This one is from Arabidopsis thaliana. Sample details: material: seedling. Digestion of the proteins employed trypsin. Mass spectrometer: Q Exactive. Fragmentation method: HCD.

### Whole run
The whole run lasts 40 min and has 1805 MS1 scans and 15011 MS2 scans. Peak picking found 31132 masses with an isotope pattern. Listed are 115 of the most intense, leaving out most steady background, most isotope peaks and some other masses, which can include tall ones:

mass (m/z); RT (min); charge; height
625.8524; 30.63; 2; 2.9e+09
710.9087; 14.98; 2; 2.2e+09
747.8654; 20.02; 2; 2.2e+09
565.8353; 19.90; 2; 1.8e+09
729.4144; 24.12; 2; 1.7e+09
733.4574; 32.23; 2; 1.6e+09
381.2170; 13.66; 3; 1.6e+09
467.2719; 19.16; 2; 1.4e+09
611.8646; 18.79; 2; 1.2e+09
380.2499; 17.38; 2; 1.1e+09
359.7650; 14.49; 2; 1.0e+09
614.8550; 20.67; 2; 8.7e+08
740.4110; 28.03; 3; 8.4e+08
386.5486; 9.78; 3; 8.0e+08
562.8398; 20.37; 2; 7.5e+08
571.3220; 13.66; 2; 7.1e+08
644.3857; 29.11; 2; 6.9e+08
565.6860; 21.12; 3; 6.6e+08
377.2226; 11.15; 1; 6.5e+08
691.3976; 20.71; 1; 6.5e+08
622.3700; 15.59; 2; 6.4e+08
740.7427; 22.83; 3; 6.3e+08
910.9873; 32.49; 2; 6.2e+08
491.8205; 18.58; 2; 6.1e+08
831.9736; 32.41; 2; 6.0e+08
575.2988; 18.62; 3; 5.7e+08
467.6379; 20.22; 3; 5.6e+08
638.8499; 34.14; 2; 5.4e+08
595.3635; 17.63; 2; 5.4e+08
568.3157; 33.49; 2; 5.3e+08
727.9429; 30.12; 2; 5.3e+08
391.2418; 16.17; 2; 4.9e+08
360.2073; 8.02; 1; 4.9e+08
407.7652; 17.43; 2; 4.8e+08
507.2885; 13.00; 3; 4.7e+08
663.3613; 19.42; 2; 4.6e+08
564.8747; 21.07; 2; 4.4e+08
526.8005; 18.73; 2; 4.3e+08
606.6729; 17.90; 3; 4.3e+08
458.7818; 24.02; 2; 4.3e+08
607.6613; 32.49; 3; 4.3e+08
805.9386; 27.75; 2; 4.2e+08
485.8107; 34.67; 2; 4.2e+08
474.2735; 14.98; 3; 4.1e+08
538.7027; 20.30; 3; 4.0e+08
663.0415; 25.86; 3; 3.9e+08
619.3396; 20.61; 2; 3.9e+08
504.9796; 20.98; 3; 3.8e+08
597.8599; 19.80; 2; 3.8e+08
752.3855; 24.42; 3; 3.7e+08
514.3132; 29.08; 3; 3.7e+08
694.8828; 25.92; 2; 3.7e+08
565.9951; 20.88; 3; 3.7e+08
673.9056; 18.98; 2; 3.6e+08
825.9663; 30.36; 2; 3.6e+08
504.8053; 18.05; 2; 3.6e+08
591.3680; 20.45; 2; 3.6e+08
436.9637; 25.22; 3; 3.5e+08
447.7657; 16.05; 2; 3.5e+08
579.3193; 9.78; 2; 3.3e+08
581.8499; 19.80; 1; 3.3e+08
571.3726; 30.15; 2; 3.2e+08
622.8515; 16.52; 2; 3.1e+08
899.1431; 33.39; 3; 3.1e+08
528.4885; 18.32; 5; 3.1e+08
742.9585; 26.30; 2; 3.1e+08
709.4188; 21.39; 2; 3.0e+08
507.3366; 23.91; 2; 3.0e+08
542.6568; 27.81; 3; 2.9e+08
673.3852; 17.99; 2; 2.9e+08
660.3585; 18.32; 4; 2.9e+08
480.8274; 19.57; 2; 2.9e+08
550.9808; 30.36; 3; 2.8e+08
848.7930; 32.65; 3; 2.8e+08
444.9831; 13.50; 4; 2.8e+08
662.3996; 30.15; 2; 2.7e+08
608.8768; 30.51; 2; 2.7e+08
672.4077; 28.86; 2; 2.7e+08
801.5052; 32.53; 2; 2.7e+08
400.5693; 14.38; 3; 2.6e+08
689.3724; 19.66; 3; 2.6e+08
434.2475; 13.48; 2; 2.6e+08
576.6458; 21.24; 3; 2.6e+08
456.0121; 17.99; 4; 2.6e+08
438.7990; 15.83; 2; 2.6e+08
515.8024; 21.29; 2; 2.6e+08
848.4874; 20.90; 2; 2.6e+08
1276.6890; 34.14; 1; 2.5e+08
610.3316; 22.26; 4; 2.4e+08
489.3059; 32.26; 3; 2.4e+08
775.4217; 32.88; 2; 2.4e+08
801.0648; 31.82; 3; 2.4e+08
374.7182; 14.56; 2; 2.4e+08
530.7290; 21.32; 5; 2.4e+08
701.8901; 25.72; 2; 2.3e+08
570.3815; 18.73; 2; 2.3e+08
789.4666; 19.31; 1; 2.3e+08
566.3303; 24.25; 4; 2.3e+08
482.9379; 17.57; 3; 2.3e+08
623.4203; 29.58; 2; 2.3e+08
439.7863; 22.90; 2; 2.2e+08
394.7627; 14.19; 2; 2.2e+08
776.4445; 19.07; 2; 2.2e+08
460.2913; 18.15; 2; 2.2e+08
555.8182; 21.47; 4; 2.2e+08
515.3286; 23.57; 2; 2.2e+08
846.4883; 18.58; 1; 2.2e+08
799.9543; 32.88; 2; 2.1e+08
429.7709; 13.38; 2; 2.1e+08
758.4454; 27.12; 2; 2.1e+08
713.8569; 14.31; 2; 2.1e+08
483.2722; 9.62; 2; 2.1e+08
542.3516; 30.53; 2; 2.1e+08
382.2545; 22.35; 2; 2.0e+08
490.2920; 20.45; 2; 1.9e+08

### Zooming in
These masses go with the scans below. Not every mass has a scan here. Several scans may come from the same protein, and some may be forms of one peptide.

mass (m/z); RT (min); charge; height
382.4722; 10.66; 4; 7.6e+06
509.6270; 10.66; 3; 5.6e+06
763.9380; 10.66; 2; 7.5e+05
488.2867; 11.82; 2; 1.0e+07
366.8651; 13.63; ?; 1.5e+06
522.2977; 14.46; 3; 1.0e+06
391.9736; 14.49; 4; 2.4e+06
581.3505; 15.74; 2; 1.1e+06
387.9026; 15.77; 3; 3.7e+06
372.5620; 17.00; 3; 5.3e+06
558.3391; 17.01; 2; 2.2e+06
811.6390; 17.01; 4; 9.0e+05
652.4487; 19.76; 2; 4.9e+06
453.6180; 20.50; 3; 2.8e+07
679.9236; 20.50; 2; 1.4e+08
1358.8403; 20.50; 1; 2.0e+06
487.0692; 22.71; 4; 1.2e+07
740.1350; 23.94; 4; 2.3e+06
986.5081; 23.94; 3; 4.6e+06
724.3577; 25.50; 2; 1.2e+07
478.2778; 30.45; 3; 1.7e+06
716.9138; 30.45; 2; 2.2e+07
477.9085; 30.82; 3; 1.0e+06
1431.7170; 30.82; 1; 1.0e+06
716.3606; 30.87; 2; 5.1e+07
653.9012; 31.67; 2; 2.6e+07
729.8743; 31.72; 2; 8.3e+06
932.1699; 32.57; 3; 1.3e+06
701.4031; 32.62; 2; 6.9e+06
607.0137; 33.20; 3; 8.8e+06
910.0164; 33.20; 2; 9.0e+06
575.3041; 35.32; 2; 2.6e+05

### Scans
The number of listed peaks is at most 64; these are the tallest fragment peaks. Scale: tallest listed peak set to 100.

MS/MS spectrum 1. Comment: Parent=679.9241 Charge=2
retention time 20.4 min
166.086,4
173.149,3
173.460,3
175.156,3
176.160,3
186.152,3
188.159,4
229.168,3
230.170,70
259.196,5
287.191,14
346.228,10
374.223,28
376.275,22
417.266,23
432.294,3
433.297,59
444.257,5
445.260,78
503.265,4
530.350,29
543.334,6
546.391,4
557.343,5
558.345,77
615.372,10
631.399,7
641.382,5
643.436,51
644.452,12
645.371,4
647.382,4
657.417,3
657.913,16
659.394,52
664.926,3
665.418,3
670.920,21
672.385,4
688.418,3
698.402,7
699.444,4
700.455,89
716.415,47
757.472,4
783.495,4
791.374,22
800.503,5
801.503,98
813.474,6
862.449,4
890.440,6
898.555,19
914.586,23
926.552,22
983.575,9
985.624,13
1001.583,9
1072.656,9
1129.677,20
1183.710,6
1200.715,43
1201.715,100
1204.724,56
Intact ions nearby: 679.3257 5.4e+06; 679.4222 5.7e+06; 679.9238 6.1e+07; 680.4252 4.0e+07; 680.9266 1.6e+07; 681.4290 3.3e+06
Assignment: (+229.16)-GSAITGPIGK(+229.16) (0.99)
What each peak is:
376.275  y1
433.297  y2
643.436  y4
700.455  y5
801.503  y6
914.586  y7
985.624  y8
1072.656  y9
287.191  b1
374.223  b2
445.260  b3
558.345  b4
659.394  b5
716.415  b6
813.474  b7
926.552  b8
983.575  b9
783.495  y6-H2O
641.382  b5-H2O
698.402  b6-H2O
259.196  a1
346.228  a2
417.266  a3
530.350  a4
631.399  a5
688.418  a6
898.555  a8
670.920  precursor-H2O++
230.170  intact tag

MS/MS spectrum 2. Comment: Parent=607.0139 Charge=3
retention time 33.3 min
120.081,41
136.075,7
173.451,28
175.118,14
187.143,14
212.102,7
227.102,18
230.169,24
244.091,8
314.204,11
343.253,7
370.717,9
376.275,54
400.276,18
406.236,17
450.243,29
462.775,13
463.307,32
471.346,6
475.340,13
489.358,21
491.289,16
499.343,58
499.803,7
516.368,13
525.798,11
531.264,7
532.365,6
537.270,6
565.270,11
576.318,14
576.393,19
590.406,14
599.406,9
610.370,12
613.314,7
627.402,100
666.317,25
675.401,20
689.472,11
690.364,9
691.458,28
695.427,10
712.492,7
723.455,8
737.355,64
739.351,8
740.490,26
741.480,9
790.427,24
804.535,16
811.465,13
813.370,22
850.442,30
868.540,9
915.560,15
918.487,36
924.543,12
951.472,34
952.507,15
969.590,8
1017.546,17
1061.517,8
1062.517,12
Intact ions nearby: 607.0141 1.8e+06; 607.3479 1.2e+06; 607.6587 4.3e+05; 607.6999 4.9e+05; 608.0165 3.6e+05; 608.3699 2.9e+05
Assignment: (+229.16)-LGVQLQTIATDFQR (0.99)
What each peak is:
175.118  y1
450.243  y3
565.270  y4
666.317  y5
737.355  y6
850.442  y7
951.472  y8
343.253  b1
400.276  b2
499.343  b3
627.402  b4
740.490  b5
868.540  b6
969.590  b7
1061.517  y9-H2O
1062.517  y9-NH3
531.264  y9-H2O++
610.370  b4-NH3
723.455  b5-NH3
471.346  a3
599.406  a4
712.492  a5
120.081  immonium F
230.169  intact tag

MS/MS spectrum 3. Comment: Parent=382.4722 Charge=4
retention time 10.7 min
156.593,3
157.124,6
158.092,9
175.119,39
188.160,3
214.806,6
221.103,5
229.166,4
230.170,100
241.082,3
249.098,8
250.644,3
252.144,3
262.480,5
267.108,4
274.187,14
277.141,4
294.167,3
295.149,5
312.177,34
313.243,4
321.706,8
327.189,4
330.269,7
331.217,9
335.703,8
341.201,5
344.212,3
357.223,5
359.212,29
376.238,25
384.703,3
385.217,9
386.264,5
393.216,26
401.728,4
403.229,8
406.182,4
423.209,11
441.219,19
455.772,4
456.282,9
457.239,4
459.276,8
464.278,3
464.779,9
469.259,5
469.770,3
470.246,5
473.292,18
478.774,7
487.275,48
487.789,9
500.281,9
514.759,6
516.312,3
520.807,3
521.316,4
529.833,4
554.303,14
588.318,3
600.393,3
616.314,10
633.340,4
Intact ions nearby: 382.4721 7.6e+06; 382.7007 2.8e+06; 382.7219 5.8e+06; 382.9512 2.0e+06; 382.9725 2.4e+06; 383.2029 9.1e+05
Assignment: (+229.16)-EQEK(+229.16)LEHR (0.99)
What each peak is:
175.119  y1
312.177  y2
156.593  y2++
441.219  y3
554.303  y4
456.282  y5++
520.807  y6++
359.212  b1
487.275  b2
616.314  b3
158.092  y1-NH3
294.167  y2-H2O
295.149  y2-NH3
423.209  y3-H2O
469.259  b2-H2O
470.246  b2-NH3
478.774  b4-NH3++
331.217  a1
459.276  a2
588.318  a3
249.098  int EH-H2O
267.108  int EH
600.393  int EK(+229.16)L
230.170  intact tag

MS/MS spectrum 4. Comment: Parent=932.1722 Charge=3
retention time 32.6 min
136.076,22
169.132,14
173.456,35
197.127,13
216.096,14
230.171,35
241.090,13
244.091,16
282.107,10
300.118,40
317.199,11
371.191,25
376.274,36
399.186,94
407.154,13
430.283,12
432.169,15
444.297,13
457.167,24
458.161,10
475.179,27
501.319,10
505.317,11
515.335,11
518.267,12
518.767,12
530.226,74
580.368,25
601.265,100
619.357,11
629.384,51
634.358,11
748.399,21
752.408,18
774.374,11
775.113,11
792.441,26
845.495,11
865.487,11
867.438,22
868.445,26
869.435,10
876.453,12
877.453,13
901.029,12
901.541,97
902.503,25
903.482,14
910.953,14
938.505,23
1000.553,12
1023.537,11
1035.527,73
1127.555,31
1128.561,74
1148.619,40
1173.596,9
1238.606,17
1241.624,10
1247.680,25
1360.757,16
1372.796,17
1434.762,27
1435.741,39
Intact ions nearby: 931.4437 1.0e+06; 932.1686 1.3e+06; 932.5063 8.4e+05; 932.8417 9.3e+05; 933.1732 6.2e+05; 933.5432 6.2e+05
Assignment: (+229.16)-TIGQYQDLVIPVTNFQNEEK(+229.16) (0.99)
What each peak is:
376.274  y1
505.317  y2
634.358  y3
748.399  y4
876.453  y5
1023.537  y6
1238.606  y8
1434.762  y10
444.297  b2
501.319  b3
629.384  b4
792.441  b5
1035.527  b7
1148.619  b8
1247.680  b9
1360.757  b10
902.503  b6-H2O
903.482  b6-NH3
407.154  int YQD
136.076  immonium Y
230.171  intact tag
877.453  y5 M+1

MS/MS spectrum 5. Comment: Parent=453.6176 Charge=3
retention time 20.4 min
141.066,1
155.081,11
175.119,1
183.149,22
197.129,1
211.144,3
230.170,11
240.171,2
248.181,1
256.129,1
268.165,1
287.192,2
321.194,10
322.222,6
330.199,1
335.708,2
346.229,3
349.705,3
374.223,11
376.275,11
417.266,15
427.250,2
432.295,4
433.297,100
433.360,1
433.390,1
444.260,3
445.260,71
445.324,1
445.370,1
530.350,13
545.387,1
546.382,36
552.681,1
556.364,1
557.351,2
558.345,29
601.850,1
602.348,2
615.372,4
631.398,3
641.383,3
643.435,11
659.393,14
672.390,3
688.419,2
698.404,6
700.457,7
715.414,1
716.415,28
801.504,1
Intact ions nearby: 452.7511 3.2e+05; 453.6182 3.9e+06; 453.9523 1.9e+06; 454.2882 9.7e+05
The same neutral mass as scan 1, in a different charge state and at about the same time. Recurring here: scan 1's b4, b5, b6, y1, y2, y4, y5 and y6.
Assignment: (+229.16)-GSAITGPIGK(+229.16) (0.99)
What each peak is:
376.275  y1
433.297  y2
546.382  y3
643.435  y4
322.222  y4++
700.457  y5
801.504  y6
287.192  b1
374.223  b2
445.260  b3
558.345  b4
659.393  b5
716.415  b6
427.250  b3-H2O
641.383  b5-H2O
698.404  b6-H2O
346.229  a2
417.266  a3
530.350  a4
631.398  a5
688.419  a6
155.081  int GP
183.149  int PI-CO
211.144  int PI
256.129  int TGP
268.165  int GPI
230.170  intact tag

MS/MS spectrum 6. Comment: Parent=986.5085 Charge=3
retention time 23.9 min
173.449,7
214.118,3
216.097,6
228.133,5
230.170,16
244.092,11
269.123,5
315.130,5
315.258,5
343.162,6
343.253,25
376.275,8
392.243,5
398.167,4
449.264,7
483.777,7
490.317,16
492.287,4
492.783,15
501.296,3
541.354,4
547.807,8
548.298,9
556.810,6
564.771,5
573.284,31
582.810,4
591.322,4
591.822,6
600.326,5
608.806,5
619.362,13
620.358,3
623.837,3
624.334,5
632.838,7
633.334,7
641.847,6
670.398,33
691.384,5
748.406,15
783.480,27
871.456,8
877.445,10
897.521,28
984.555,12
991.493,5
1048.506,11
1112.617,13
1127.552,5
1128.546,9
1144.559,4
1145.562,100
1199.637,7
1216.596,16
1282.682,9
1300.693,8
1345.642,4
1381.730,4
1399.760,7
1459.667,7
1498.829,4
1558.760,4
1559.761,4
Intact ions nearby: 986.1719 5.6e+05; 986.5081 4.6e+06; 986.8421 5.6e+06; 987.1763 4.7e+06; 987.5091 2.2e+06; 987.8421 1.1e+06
Assignment: (+229.16)-IPTELNSQSTVVNEAPGNEEENK(+229.16) (0.99)
What each peak is:
376.275  y1
490.317  y2
619.362  y3
748.406  y4
877.445  y5
991.493  y6
1048.506  y7
1145.562  y8
573.284  y8++
1216.596  y9
608.806  y9++
1345.642  y10
1459.667  y11
1558.760  y12
1144.559  y19++
343.253  b1
541.354  b3
670.398  b4
783.480  b5
897.521  b6
984.555  b7
1112.617  b8
1199.637  b9
1300.693  b10
1399.760  b11
1498.829  b12
1127.552  y8-H2O
1128.546  y8-NH3
564.771  y8-NH3++
1282.682  b10-H2O
315.258  a1
214.118  int VN
216.097  int SQ
228.133  int LN
244.092  int NE
269.123  int PGN
315.130  int NEA
343.162  int VNE
398.167  int PGNE
230.170  intact tag
1559.761  y12 M+1

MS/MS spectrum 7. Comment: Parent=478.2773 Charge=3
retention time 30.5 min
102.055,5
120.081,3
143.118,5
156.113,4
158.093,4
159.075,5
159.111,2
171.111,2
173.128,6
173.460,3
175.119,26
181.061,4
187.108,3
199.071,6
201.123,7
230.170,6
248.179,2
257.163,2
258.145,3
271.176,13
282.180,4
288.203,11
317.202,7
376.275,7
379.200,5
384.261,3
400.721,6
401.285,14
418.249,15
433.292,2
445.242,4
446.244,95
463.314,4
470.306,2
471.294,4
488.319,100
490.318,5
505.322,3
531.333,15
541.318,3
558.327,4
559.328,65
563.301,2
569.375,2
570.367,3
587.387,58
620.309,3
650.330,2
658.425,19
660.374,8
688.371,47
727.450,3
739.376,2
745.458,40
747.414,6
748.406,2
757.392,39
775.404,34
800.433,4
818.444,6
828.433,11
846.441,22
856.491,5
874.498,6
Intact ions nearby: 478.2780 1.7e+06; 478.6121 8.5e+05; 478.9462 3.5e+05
Assignment: (+229.16)-SEIESAVSLLR (0.99)
What each peak is:
175.119  y1
288.203  y2
401.285  y3
488.319  y4
587.387  y5
658.425  y6
745.458  y7
874.498  y8
317.202  b1
446.244  b2
559.328  b3
688.371  b4
775.404  b5
846.441  b6
158.093  y1-NH3
271.176  y2-NH3
384.261  y3-NH3
470.306  y4-H2O
471.294  y4-NH3
569.375  y5-H2O
727.450  y7-H2O
856.491  y8-H2O
541.318  b3-H2O
757.392  b5-H2O
828.433  b6-H2O
418.249  a2
531.333  a3
660.374  a4
818.444  a6
143.118  int AV-CO
159.075  int SA
159.111  int VS-CO
171.111  int AV
173.128  int SL-CO
187.108  int VS
201.123  int SL
258.145  int SAV
102.055  immonium E
230.170  intact tag

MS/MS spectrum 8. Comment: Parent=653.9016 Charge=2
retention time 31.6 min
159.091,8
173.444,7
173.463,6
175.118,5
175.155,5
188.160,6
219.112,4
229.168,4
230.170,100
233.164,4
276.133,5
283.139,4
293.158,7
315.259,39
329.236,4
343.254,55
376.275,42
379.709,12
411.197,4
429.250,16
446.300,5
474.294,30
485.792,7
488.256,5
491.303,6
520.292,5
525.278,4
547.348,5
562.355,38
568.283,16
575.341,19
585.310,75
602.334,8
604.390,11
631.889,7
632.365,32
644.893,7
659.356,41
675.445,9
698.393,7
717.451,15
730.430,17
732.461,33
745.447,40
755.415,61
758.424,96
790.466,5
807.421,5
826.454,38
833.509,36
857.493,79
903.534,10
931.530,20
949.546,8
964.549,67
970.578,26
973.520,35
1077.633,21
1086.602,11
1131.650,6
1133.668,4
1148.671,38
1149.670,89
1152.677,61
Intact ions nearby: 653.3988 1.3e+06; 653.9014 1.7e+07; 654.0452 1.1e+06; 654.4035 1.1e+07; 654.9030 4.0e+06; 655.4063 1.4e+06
Assignment: (+229.16)-IMTGLWK(+229.16) (0.99)
What each peak is:
376.275  y1
562.355  y2
675.445  y3
732.461  y4
833.509  y5
964.549  y6
343.254  b1
474.294  b2
575.341  b3
632.365  b4
745.447  b5
931.530  b6
315.259  a1
446.300  a2
547.348  a3
717.451  a5
903.534  a6
644.893  precursor-H2O++
159.091  immonium W
230.170  intact tag

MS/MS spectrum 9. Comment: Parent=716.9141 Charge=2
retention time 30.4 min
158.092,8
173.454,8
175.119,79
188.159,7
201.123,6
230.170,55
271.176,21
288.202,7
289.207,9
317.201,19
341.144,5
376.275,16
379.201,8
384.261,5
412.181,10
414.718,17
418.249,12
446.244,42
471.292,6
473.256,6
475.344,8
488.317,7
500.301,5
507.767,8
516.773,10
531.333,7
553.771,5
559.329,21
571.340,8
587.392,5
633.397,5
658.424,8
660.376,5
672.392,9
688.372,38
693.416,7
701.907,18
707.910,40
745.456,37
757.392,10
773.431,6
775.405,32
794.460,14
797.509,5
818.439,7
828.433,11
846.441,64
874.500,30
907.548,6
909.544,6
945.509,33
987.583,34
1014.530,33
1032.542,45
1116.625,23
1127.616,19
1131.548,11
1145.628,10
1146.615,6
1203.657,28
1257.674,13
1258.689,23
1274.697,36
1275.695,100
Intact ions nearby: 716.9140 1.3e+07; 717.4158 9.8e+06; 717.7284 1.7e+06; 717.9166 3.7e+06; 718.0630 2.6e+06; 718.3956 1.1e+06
Same neutral mass as scan 7, in a different charge state and at about the same time. Shared peaks include that scan's b6, y1, y2, y4, y5, y6, y7 and y8.
Assignment: (+229.16)-SEIESAVSLLR (0.99)
What each peak is:
175.119  y1
288.202  y2
488.317  y4
587.392  y5
658.424  y6
745.456  y7
874.500  y8
987.583  y9
1116.625  y10
317.201  b1
446.244  b2
559.329  b3
688.372  b4
775.405  b5
846.441  b6
945.509  b7
1032.542  b8
1145.628  b9
158.092  y1-NH3
271.176  y2-NH3
384.261  y3-NH3
471.292  y4-NH3
757.392  b5-H2O
828.433  b6-H2O
1014.530  b8-H2O
1127.616  b9-H2O
289.207  a1
418.249  a2
531.333  a3
660.376  a4
707.910  precursor-H2O++
201.123  int SL
230.170  intact tag

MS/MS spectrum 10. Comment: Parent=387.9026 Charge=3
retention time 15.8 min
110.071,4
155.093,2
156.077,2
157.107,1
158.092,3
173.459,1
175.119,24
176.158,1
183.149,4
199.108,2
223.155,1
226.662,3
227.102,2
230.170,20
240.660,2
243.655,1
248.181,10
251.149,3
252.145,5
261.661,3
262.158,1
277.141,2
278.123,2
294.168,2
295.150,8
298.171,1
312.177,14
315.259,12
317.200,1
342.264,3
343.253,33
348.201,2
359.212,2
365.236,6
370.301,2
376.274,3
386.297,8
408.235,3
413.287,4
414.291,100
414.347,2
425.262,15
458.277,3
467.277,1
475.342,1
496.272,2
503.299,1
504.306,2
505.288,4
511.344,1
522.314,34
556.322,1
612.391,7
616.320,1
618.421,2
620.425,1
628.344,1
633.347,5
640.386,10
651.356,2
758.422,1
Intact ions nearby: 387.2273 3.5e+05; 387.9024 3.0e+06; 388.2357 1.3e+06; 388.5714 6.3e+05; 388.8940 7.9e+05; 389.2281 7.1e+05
Assignment: (+229.16)-IAPEPLHR (0.99)
What each peak is:
175.119  y1
312.177  y2
425.262  y3
522.314  y4
261.661  y4++
651.356  y5
343.253  b1
414.291  b2
511.344  b3
640.386  b4
157.107  y1-H2O
158.092  y1-NH3
294.168  y2-H2O
295.150  y2-NH3
408.235  y3-NH3
504.306  y4-H2O
505.288  y4-NH3
633.347  y5-H2O
315.259  a1
386.297  a2
612.391  a4
199.108  int PE-CO
223.155  int LH-CO
227.102  int PE
251.149  int LH
348.201  int PLH
110.071  immonium H
230.170  intact tag

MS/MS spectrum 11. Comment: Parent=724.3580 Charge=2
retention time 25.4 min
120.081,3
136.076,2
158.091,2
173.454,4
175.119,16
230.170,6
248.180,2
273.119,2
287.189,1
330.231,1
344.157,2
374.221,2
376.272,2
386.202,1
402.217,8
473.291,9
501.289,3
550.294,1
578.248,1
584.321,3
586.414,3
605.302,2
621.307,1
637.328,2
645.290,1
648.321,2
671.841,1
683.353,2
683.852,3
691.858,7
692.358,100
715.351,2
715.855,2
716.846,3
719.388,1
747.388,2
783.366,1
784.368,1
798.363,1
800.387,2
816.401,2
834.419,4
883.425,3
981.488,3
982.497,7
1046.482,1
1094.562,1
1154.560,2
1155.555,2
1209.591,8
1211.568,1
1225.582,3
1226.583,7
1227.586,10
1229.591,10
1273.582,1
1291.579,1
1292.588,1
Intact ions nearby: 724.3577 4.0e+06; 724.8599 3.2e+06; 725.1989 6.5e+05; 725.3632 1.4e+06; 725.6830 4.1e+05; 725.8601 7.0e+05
Assignment: (+229.16)-GDVM(+15.99)YSFLDR (0.99)
What each peak is:
175.119  y1
550.294  y4
637.328  y5
800.387  y6
1046.482  y8
287.189  b1
402.217  b2
501.289  b3
648.321  b4
1273.582  b9
158.091  y1-NH3
273.119  y2-NH3
386.202  y3-NH3
783.366  y6-NH3
883.425  y7-CH4SO
982.497  y8-CH4SO
584.321  b4-CH4SO
747.388  b5-CH4SO
834.419  b6-CH4SO
981.488  b7-CH4SO
1094.562  b8-CH4SO
1209.591  b9-CH4SO
374.221  a2
473.291  a3
692.358  precursor-CH4SO++
715.351  precursor-H2O++
715.855  precursor-NH3++
120.081  immonium F
136.076  immonium Y
230.170  intact tag
784.368  y6-NH3 M+1

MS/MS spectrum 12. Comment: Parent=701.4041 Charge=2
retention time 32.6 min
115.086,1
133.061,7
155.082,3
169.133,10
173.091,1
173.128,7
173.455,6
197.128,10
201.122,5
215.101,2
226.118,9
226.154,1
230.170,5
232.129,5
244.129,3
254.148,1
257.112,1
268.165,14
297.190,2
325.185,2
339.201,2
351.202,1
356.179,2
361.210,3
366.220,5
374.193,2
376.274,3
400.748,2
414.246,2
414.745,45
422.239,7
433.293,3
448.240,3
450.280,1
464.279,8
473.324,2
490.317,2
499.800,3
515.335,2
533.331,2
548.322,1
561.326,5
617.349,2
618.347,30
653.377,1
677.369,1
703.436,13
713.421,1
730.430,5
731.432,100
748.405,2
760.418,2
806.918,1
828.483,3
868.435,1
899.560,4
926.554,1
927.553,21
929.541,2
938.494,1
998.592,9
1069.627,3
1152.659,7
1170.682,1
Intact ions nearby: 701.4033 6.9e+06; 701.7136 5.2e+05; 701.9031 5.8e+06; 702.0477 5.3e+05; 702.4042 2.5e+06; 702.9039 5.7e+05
Assignment: (+229.16)-MSLGLPVAATVN (0.99)
What each peak is:
133.061  y1
232.129  y2
361.210  b1
448.240  b2
561.326  b3
618.347  b4
731.432  b5
828.483  b6
927.553  b7
998.592  b8
1069.627  b9
1170.682  b10
215.101  y2-NH3
713.421  b5-H2O
1152.659  b10-H2O
533.331  a3
703.436  a5
899.560  a7
155.082  int AT-H2O
169.133  int PV-CO
173.091  int AT
173.128  int SL-CO
197.128  int PV
201.122  int SL
226.118  int AAT-H2O
244.129  int AAT
268.165  int GLP
339.201  int PVAA
230.170  intact tag

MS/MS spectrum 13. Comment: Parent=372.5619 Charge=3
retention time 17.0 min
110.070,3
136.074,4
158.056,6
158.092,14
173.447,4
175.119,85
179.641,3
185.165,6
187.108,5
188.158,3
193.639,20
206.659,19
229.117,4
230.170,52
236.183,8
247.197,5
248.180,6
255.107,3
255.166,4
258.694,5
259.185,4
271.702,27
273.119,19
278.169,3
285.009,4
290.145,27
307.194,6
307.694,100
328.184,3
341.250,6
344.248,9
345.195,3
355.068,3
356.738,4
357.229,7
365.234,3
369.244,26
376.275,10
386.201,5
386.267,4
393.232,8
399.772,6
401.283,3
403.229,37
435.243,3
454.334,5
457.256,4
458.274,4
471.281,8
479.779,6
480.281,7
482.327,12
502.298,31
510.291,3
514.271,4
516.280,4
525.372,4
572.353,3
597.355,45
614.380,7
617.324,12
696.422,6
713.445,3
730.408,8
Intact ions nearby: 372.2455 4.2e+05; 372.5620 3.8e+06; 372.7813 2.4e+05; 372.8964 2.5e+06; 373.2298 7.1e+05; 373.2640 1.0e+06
Assignment: (+229.16)-RLDVIDR (0.99)
What each peak is:
175.119  y1
290.145  y2
403.229  y3
502.298  y4
617.324  y5
730.408  y6
386.267  b1
193.639  b1++
614.380  b3
307.694  b3++
713.445  b4
357.229  b4++
471.281  b6++
158.092  y1-NH3
273.119  y2-NH3
386.201  y3-NH3
482.327  b2-NH3
597.355  b3-NH3
696.422  b4-NH3
229.117  int LD
328.184  int LDV
230.170  intact tag

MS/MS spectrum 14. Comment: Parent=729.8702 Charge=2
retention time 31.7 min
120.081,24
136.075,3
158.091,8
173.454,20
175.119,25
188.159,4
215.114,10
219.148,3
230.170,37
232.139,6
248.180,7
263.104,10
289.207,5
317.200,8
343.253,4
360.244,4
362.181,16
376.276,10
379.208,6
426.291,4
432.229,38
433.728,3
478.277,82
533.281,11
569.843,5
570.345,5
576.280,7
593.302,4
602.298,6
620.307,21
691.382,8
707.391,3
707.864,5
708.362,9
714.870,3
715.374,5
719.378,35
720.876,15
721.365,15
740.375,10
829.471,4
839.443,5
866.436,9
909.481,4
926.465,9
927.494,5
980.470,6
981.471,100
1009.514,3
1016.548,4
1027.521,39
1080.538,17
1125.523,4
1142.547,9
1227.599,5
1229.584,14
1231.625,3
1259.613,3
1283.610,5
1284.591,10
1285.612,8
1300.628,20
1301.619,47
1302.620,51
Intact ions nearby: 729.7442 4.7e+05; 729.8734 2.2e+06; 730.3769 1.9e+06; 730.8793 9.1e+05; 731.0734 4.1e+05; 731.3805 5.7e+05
Assignment: (+229.16)-SDTSVFDVFGR (0.90)
What each peak is:
175.119  y1
232.139  y2
379.208  y3
478.277  y4
593.302  y5
740.375  y6
839.443  y7
926.465  y8
1027.521  y9
1142.547  y10
317.200  b1
432.229  b2
533.281  b3
620.307  b4
719.378  b5
866.436  b6
981.471  b7
1080.538  b8
1227.599  b9
158.091  y1-NH3
215.114  y2-NH3
362.181  y3-NH3
576.280  y5-NH3
1009.514  y9-H2O
1125.523  y10-NH3
602.298  b4-H2O
289.207  a1
691.382  a5
720.876  precursor-H2O++
721.365  precursor-NH3++
263.104  int FD
120.081  immonium F
230.170  intact tag

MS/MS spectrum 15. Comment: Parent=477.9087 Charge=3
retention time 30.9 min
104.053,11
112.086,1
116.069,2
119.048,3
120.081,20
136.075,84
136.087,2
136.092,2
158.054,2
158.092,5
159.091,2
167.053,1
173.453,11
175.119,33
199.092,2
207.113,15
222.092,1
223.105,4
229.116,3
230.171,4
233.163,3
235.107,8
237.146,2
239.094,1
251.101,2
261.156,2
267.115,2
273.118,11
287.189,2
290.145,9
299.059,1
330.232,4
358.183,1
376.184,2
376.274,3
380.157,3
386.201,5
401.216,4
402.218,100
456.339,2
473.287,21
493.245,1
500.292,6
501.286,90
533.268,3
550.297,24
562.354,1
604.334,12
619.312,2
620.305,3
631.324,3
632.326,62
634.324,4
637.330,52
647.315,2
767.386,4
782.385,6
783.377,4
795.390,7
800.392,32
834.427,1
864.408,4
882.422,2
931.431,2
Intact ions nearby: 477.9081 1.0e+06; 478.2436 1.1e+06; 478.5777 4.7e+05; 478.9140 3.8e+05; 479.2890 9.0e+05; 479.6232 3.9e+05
Relative to scan 11, this peptide measures about 16.00 Da lighter. The peaks in common include scan 11's b1, b2, b3, y1, y4, y5 and y6. Shifted by that mass: that scan's b4 to 632.326.
Assignment: (+229.16)-GDVMYSFLDR (0.99)
What each peak is:
175.119  y1
290.145  y2
550.297  y4
637.330  y5
800.392  y6
931.431  y7
287.189  b1
402.218  b2
501.286  b3
632.326  b4
795.390  b5
882.422  b6
158.092  y1-NH3
273.118  y2-NH3
386.201  y3-NH3
533.268  y4-NH3
620.305  y5-NH3
782.385  y6-H2O
864.408  b6-H2O
473.287  a3
604.334  a4
207.113  int SF-CO
223.105  int YS-CO
229.116  int LD
235.107  int SF
251.101  int YS
376.184  int FLD
104.053  immonium M
112.086  immonium R-NH3
120.081  immonium F
136.075  immonium Y
230.171  intact tag

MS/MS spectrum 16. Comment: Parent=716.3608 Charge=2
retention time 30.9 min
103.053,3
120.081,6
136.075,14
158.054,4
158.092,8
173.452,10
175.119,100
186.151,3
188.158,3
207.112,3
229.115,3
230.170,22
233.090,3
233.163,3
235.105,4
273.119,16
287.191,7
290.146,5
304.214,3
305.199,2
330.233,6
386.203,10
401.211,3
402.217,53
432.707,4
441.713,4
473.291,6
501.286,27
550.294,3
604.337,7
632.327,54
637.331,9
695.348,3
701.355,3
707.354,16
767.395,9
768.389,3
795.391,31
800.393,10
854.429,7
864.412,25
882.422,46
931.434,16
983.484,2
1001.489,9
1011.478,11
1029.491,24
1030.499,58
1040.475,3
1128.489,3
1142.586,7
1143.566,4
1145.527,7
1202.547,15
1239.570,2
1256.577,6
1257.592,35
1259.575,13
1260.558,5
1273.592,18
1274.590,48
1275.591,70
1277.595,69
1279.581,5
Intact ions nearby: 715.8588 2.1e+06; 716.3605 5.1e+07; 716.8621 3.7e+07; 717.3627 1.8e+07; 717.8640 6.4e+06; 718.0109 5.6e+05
The same neutral mass as scan 15, at another charge and at about the same time. Shared peaks include that scan's b5, b6, y1, y2, y4, y5, y6 and y7.
Assignment: (+229.16)-GDVMYSFLDR (0.99)
What each peak is:
175.119  y1
290.146  y2
550.294  y4
637.331  y5
800.393  y6
931.434  y7
1030.499  y8
1145.527  y9
287.191  b1
402.217  b2
501.286  b3
632.327  b4
795.391  b5
882.422  b6
1029.491  b7
1257.592  b9
158.092  y1-NH3
273.119  y2-NH3
386.203  y3-NH3
864.412  b6-H2O
1011.478  b7-H2O
473.291  a3
767.395  a5
854.429  a6
1001.489  a7
707.354  precursor-H2O++
207.112  int SF-CO
235.105  int SF
120.081  immonium F
136.075  immonium Y
230.170  intact tag

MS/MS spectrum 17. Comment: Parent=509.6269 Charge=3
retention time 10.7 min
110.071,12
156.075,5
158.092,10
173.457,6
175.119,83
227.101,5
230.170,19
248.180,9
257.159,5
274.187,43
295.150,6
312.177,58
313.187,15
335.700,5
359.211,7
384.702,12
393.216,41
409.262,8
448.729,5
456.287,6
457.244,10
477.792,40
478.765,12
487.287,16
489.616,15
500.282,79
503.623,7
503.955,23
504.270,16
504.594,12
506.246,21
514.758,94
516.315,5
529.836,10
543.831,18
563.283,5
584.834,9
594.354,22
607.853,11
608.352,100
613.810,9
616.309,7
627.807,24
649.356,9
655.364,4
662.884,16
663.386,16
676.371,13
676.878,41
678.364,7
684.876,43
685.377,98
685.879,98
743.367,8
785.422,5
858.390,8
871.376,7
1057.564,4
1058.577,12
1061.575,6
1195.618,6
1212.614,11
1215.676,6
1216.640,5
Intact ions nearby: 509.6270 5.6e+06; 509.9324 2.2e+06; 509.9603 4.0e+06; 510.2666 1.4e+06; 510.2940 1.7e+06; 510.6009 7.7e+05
Same neutral mass as scan 3, in a different charge state and at about the same time. Recurring here: scan 3's b1, b3, y1, y2 and y5++.
Assignment: (+229.16)-EQEK(+229.16)LEHR (0.99)
What each peak is:
175.119  y1
312.177  y2
456.287  y5++
584.834  y7++
359.211  b1
616.309  b3
487.287  b4++
543.831  b5++
1215.676  b6
608.352  b6++
676.878  b7++
158.092  y1-NH3
295.150  y2-NH3
503.623  precursor-H2O+++
503.955  precursor-NH3+++
110.071  immonium H
230.170  intact tag

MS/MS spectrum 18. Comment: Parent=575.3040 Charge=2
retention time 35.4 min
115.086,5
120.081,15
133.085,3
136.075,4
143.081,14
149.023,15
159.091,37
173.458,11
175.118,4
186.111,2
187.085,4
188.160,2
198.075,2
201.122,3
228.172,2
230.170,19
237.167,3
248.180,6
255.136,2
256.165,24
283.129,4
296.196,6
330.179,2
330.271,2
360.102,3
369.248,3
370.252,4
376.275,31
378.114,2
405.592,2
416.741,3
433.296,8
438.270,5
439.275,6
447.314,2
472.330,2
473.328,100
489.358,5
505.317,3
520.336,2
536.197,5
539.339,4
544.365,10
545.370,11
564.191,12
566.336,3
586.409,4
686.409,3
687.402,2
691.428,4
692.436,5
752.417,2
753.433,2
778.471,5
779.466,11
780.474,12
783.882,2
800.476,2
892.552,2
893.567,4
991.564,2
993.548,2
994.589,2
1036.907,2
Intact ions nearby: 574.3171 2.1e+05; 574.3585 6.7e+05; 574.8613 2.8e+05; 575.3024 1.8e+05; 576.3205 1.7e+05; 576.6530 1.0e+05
Assignment: unassigned

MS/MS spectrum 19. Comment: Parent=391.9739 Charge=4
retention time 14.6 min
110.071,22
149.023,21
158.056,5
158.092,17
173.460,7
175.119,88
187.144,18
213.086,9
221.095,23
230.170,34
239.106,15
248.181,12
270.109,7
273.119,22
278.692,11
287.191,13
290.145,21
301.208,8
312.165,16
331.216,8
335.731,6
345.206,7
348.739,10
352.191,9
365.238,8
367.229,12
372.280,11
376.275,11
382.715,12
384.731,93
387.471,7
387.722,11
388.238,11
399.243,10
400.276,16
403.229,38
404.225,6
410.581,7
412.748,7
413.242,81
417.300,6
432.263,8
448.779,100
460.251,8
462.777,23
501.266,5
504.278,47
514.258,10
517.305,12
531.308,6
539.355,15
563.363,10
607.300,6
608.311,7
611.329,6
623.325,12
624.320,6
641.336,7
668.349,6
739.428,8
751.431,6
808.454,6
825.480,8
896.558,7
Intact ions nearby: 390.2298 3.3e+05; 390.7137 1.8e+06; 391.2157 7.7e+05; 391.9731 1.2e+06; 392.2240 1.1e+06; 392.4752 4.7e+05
Assignment: (+229.16)-GIRPDGVHTLDR (0.99)
What each peak is:
175.119  y1
290.145  y2
403.229  y3
504.278  y4
641.336  y5
287.191  b1
400.276  b2
278.692  b3++
384.731  b5++
825.480  b6
413.242  b6++
462.777  b7++
531.308  b8++
158.092  y1-NH3
273.119  y2-NH3
623.325  y5-H2O
312.165  y5-H2O++
539.355  b3-NH3
751.431  b5-NH3
808.454  b6-NH3
372.280  a2
387.471  precursor-H2O++++
387.722  precursor-NH3++++
213.086  int PD
270.109  int PDG
110.071  immonium H
230.170  intact tag

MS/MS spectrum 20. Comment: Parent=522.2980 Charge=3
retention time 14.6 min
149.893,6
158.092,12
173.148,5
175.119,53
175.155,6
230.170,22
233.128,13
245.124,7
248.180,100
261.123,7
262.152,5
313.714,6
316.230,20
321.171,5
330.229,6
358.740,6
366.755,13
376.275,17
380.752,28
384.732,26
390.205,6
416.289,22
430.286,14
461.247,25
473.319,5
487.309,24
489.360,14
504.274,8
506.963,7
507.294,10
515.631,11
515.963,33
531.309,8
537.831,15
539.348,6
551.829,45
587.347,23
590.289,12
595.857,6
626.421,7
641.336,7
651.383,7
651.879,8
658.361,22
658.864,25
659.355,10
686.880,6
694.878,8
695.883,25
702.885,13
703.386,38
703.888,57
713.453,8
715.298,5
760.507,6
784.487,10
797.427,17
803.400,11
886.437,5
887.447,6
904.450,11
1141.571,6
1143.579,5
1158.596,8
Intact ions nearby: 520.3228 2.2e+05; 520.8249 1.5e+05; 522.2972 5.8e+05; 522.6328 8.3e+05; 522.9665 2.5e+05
Same neutral mass as scan 19, in a different charge state and at about the same time. The peaks in common include scan 19's b5++, b8++, y1, y4 and y5.
Assignment: (+229.16)-GIRPDGVHTLDR (0.90)
What each peak is:
175.119  y1
504.274  y4
641.336  y5
321.171  y5++
797.427  y7
384.732  b5++
531.309  b8++
695.883  b11++
158.092  y1-NH3
539.348  b3-NH3
686.880  b11-H2O++
230.170  intact tag

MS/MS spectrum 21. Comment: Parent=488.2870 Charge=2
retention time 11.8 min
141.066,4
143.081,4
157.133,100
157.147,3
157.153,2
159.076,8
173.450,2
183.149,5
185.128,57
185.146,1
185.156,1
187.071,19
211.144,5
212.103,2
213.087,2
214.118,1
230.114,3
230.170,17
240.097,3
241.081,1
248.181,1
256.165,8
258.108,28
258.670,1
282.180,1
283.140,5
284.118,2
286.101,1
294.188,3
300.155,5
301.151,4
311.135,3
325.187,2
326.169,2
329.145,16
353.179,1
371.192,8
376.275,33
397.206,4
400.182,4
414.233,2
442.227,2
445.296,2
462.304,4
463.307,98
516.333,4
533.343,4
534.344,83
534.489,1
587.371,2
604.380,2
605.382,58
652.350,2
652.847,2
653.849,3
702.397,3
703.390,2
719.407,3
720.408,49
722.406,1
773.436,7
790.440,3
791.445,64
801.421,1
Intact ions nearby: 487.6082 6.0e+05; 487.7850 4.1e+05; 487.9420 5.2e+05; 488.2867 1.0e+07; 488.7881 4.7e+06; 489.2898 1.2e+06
Assignment: unidentified

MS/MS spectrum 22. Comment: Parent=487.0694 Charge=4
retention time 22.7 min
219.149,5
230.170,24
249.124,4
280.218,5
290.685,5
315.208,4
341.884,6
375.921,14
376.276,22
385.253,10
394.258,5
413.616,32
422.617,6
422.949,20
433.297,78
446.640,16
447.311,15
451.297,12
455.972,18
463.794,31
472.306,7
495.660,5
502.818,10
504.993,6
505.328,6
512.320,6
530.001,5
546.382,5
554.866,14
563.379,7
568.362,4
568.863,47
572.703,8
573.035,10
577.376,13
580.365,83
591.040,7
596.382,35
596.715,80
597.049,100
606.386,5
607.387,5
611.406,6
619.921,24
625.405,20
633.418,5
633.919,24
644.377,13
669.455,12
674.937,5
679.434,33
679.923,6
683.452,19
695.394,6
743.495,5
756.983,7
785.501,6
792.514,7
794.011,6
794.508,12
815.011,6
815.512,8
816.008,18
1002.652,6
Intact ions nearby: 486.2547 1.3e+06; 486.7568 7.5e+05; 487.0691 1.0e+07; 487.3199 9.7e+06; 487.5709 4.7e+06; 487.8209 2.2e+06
Assignment: (+229.16)-K(+229.16)AERPLIVFGK(+229.16) (0.99)
What each peak is:
376.276  y1
433.297  y2
580.365  y3
290.685  y3++
679.434  y4
792.514  y5
1002.652  y7
679.923  y10++
394.258  b3++
472.306  b4++
315.208  b4+++
577.376  b6++
385.253  b6+++
633.919  b7++
422.949  b7+++
683.452  b8++
455.972  b8+++
756.983  b9++
504.993  b9+++
785.501  b10++
463.794  b4-NH3++
512.320  b5-NH3++
568.863  b6-NH3++
625.405  b7-NH3++
674.937  b8-NH3++
230.170  intact tag
505.328  b9+++ M+1

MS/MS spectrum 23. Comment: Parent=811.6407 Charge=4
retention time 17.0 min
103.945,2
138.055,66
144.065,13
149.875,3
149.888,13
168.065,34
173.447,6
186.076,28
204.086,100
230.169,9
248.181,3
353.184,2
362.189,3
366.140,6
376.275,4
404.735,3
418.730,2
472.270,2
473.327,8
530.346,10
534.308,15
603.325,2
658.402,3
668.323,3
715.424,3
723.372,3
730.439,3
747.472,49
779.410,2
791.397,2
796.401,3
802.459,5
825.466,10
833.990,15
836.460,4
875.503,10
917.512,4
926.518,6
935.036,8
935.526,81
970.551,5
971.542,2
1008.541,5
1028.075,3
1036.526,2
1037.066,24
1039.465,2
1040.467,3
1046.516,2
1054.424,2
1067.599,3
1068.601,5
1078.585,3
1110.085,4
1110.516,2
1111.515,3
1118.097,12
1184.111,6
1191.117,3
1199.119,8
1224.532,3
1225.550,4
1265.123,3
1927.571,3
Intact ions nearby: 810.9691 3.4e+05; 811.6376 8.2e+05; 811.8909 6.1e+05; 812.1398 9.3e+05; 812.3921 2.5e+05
Assignment: no confident match

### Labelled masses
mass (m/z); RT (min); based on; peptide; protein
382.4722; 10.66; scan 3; (+229.16)-EQEK(+229.16)LEHR; UCRQ-1 (or a close relative)
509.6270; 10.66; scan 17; (+229.16)-EQEK(+229.16)LEHR; UCRQ-1 (or a close relative)
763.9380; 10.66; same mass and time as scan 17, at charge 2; (+229.16)-EQEK(+229.16)LEHR; UCRQ-1 (or a close relative)
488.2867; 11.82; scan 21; unknown; -
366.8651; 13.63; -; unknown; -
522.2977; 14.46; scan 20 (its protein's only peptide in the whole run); (+229.16)-GIRPDGVHTLDR; At1g17220 (rests on one peptide)
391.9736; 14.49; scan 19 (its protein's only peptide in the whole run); (+229.16)-GIRPDGVHTLDR; At1g17220 (rests on one peptide)
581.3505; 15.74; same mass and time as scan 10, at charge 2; (+229.16)-IAPEPLHR; CLO (or a close relative)
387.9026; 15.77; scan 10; (+229.16)-IAPEPLHR; CLO (or a close relative)
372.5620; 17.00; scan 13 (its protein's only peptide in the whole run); (+229.16)-RLDVIDR; CHY1 (or a close relative) (rests on one peptide)
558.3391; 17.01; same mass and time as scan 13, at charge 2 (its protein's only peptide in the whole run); (+229.16)-RLDVIDR; CHY1 (or a close relative) (rests on one peptide)
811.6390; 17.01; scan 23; unknown; -
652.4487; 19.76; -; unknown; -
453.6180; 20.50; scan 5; (+229.16)-GSAITGPIGK(+229.16); RPL23A
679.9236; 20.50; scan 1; (+229.16)-GSAITGPIGK(+229.16); RPL23A
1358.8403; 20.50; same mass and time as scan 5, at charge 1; (+229.16)-GSAITGPIGK(+229.16); RPL23A
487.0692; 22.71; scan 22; (+229.16)-K(+229.16)AERPLIVFGK(+229.16); HACL
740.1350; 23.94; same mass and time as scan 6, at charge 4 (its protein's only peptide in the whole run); (+229.16)-IPTELNSQSTVVNEAPGNEEENK(+229.16); EGY2 (rests on one peptide)
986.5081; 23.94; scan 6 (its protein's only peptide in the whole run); (+229.16)-IPTELNSQSTVVNEAPGNEEENK(+229.16); EGY2 (rests on one peptide)
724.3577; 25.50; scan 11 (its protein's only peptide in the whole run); (+229.16)-GDVM(+15.99)YSFLDR; RPL5 (rests on one peptide)
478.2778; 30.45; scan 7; (+229.16)-SEIESAVSLLR; HACL
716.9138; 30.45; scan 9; (+229.16)-SEIESAVSLLR; HACL
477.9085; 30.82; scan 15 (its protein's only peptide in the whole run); (+229.16)-GDVMYSFLDR; RPL5 (rests on one peptide)
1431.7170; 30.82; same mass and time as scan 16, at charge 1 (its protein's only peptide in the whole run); (+229.16)-GDVMYSFLDR; RPL5 (rests on one peptide)
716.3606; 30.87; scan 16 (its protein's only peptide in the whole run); (+229.16)-GDVMYSFLDR; RPL5 (rests on one peptide)
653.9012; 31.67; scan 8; (+229.16)-IMTGLWK(+229.16); UCRQ-1 (or a close relative)
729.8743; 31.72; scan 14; (+229.16)-SDTSVFDVFGR; CLO (or a close relative)
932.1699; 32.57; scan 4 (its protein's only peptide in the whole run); (+229.16)-TIGQYQDLVIPVTNFQNEEK(+229.16); Large ribosomal subunit protein uL4m (A0A654EZG3) (rests on one peptide)
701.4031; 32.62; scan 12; (+229.16)-MSLGLPVAATVN; RPL23A
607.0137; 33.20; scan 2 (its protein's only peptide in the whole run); (+229.16)-LGVQLQTIATDFQR; PBC1 (or a close relative) (rests on one peptide)
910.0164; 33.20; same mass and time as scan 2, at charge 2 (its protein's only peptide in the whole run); (+229.16)-LGVQLQTIATDFQR; PBC1 (or a close relative) (rests on one peptide)
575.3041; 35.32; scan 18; unknown; -

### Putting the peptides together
- Scans 1, 5 and 12: 2 peptides of Large ribosomal subunit protein uL14x/uL14z/uL14y (RPL23A, P49690). These scans cover residues 16-27 and 114-123 of its 140 residues.
- Scans 3, 8 and 17: 2 peptides of Cytochrome b-c1 complex subunit 8-1, mitochondrial (UCRQ-1, Q9SG91). These scans cover residues 22-28 and 64-71 of its 72 residues. Each could also come from a close relative.
- Scans 7, 9 and 22: 2 peptides of 2-hydroxyacyl-CoA lyase (HACL, Q9LF46). These scans cover residues 204-225 of its 572 residues.
- Scans 10 and 14: 2 peptides of 110 kDa U5 small nuclear ribonucleoprotein component CLO (CLO, Q9LNC5). These scans cover residues 499-509 and 810-817 of its 987 residues. Each could also come from a close relative.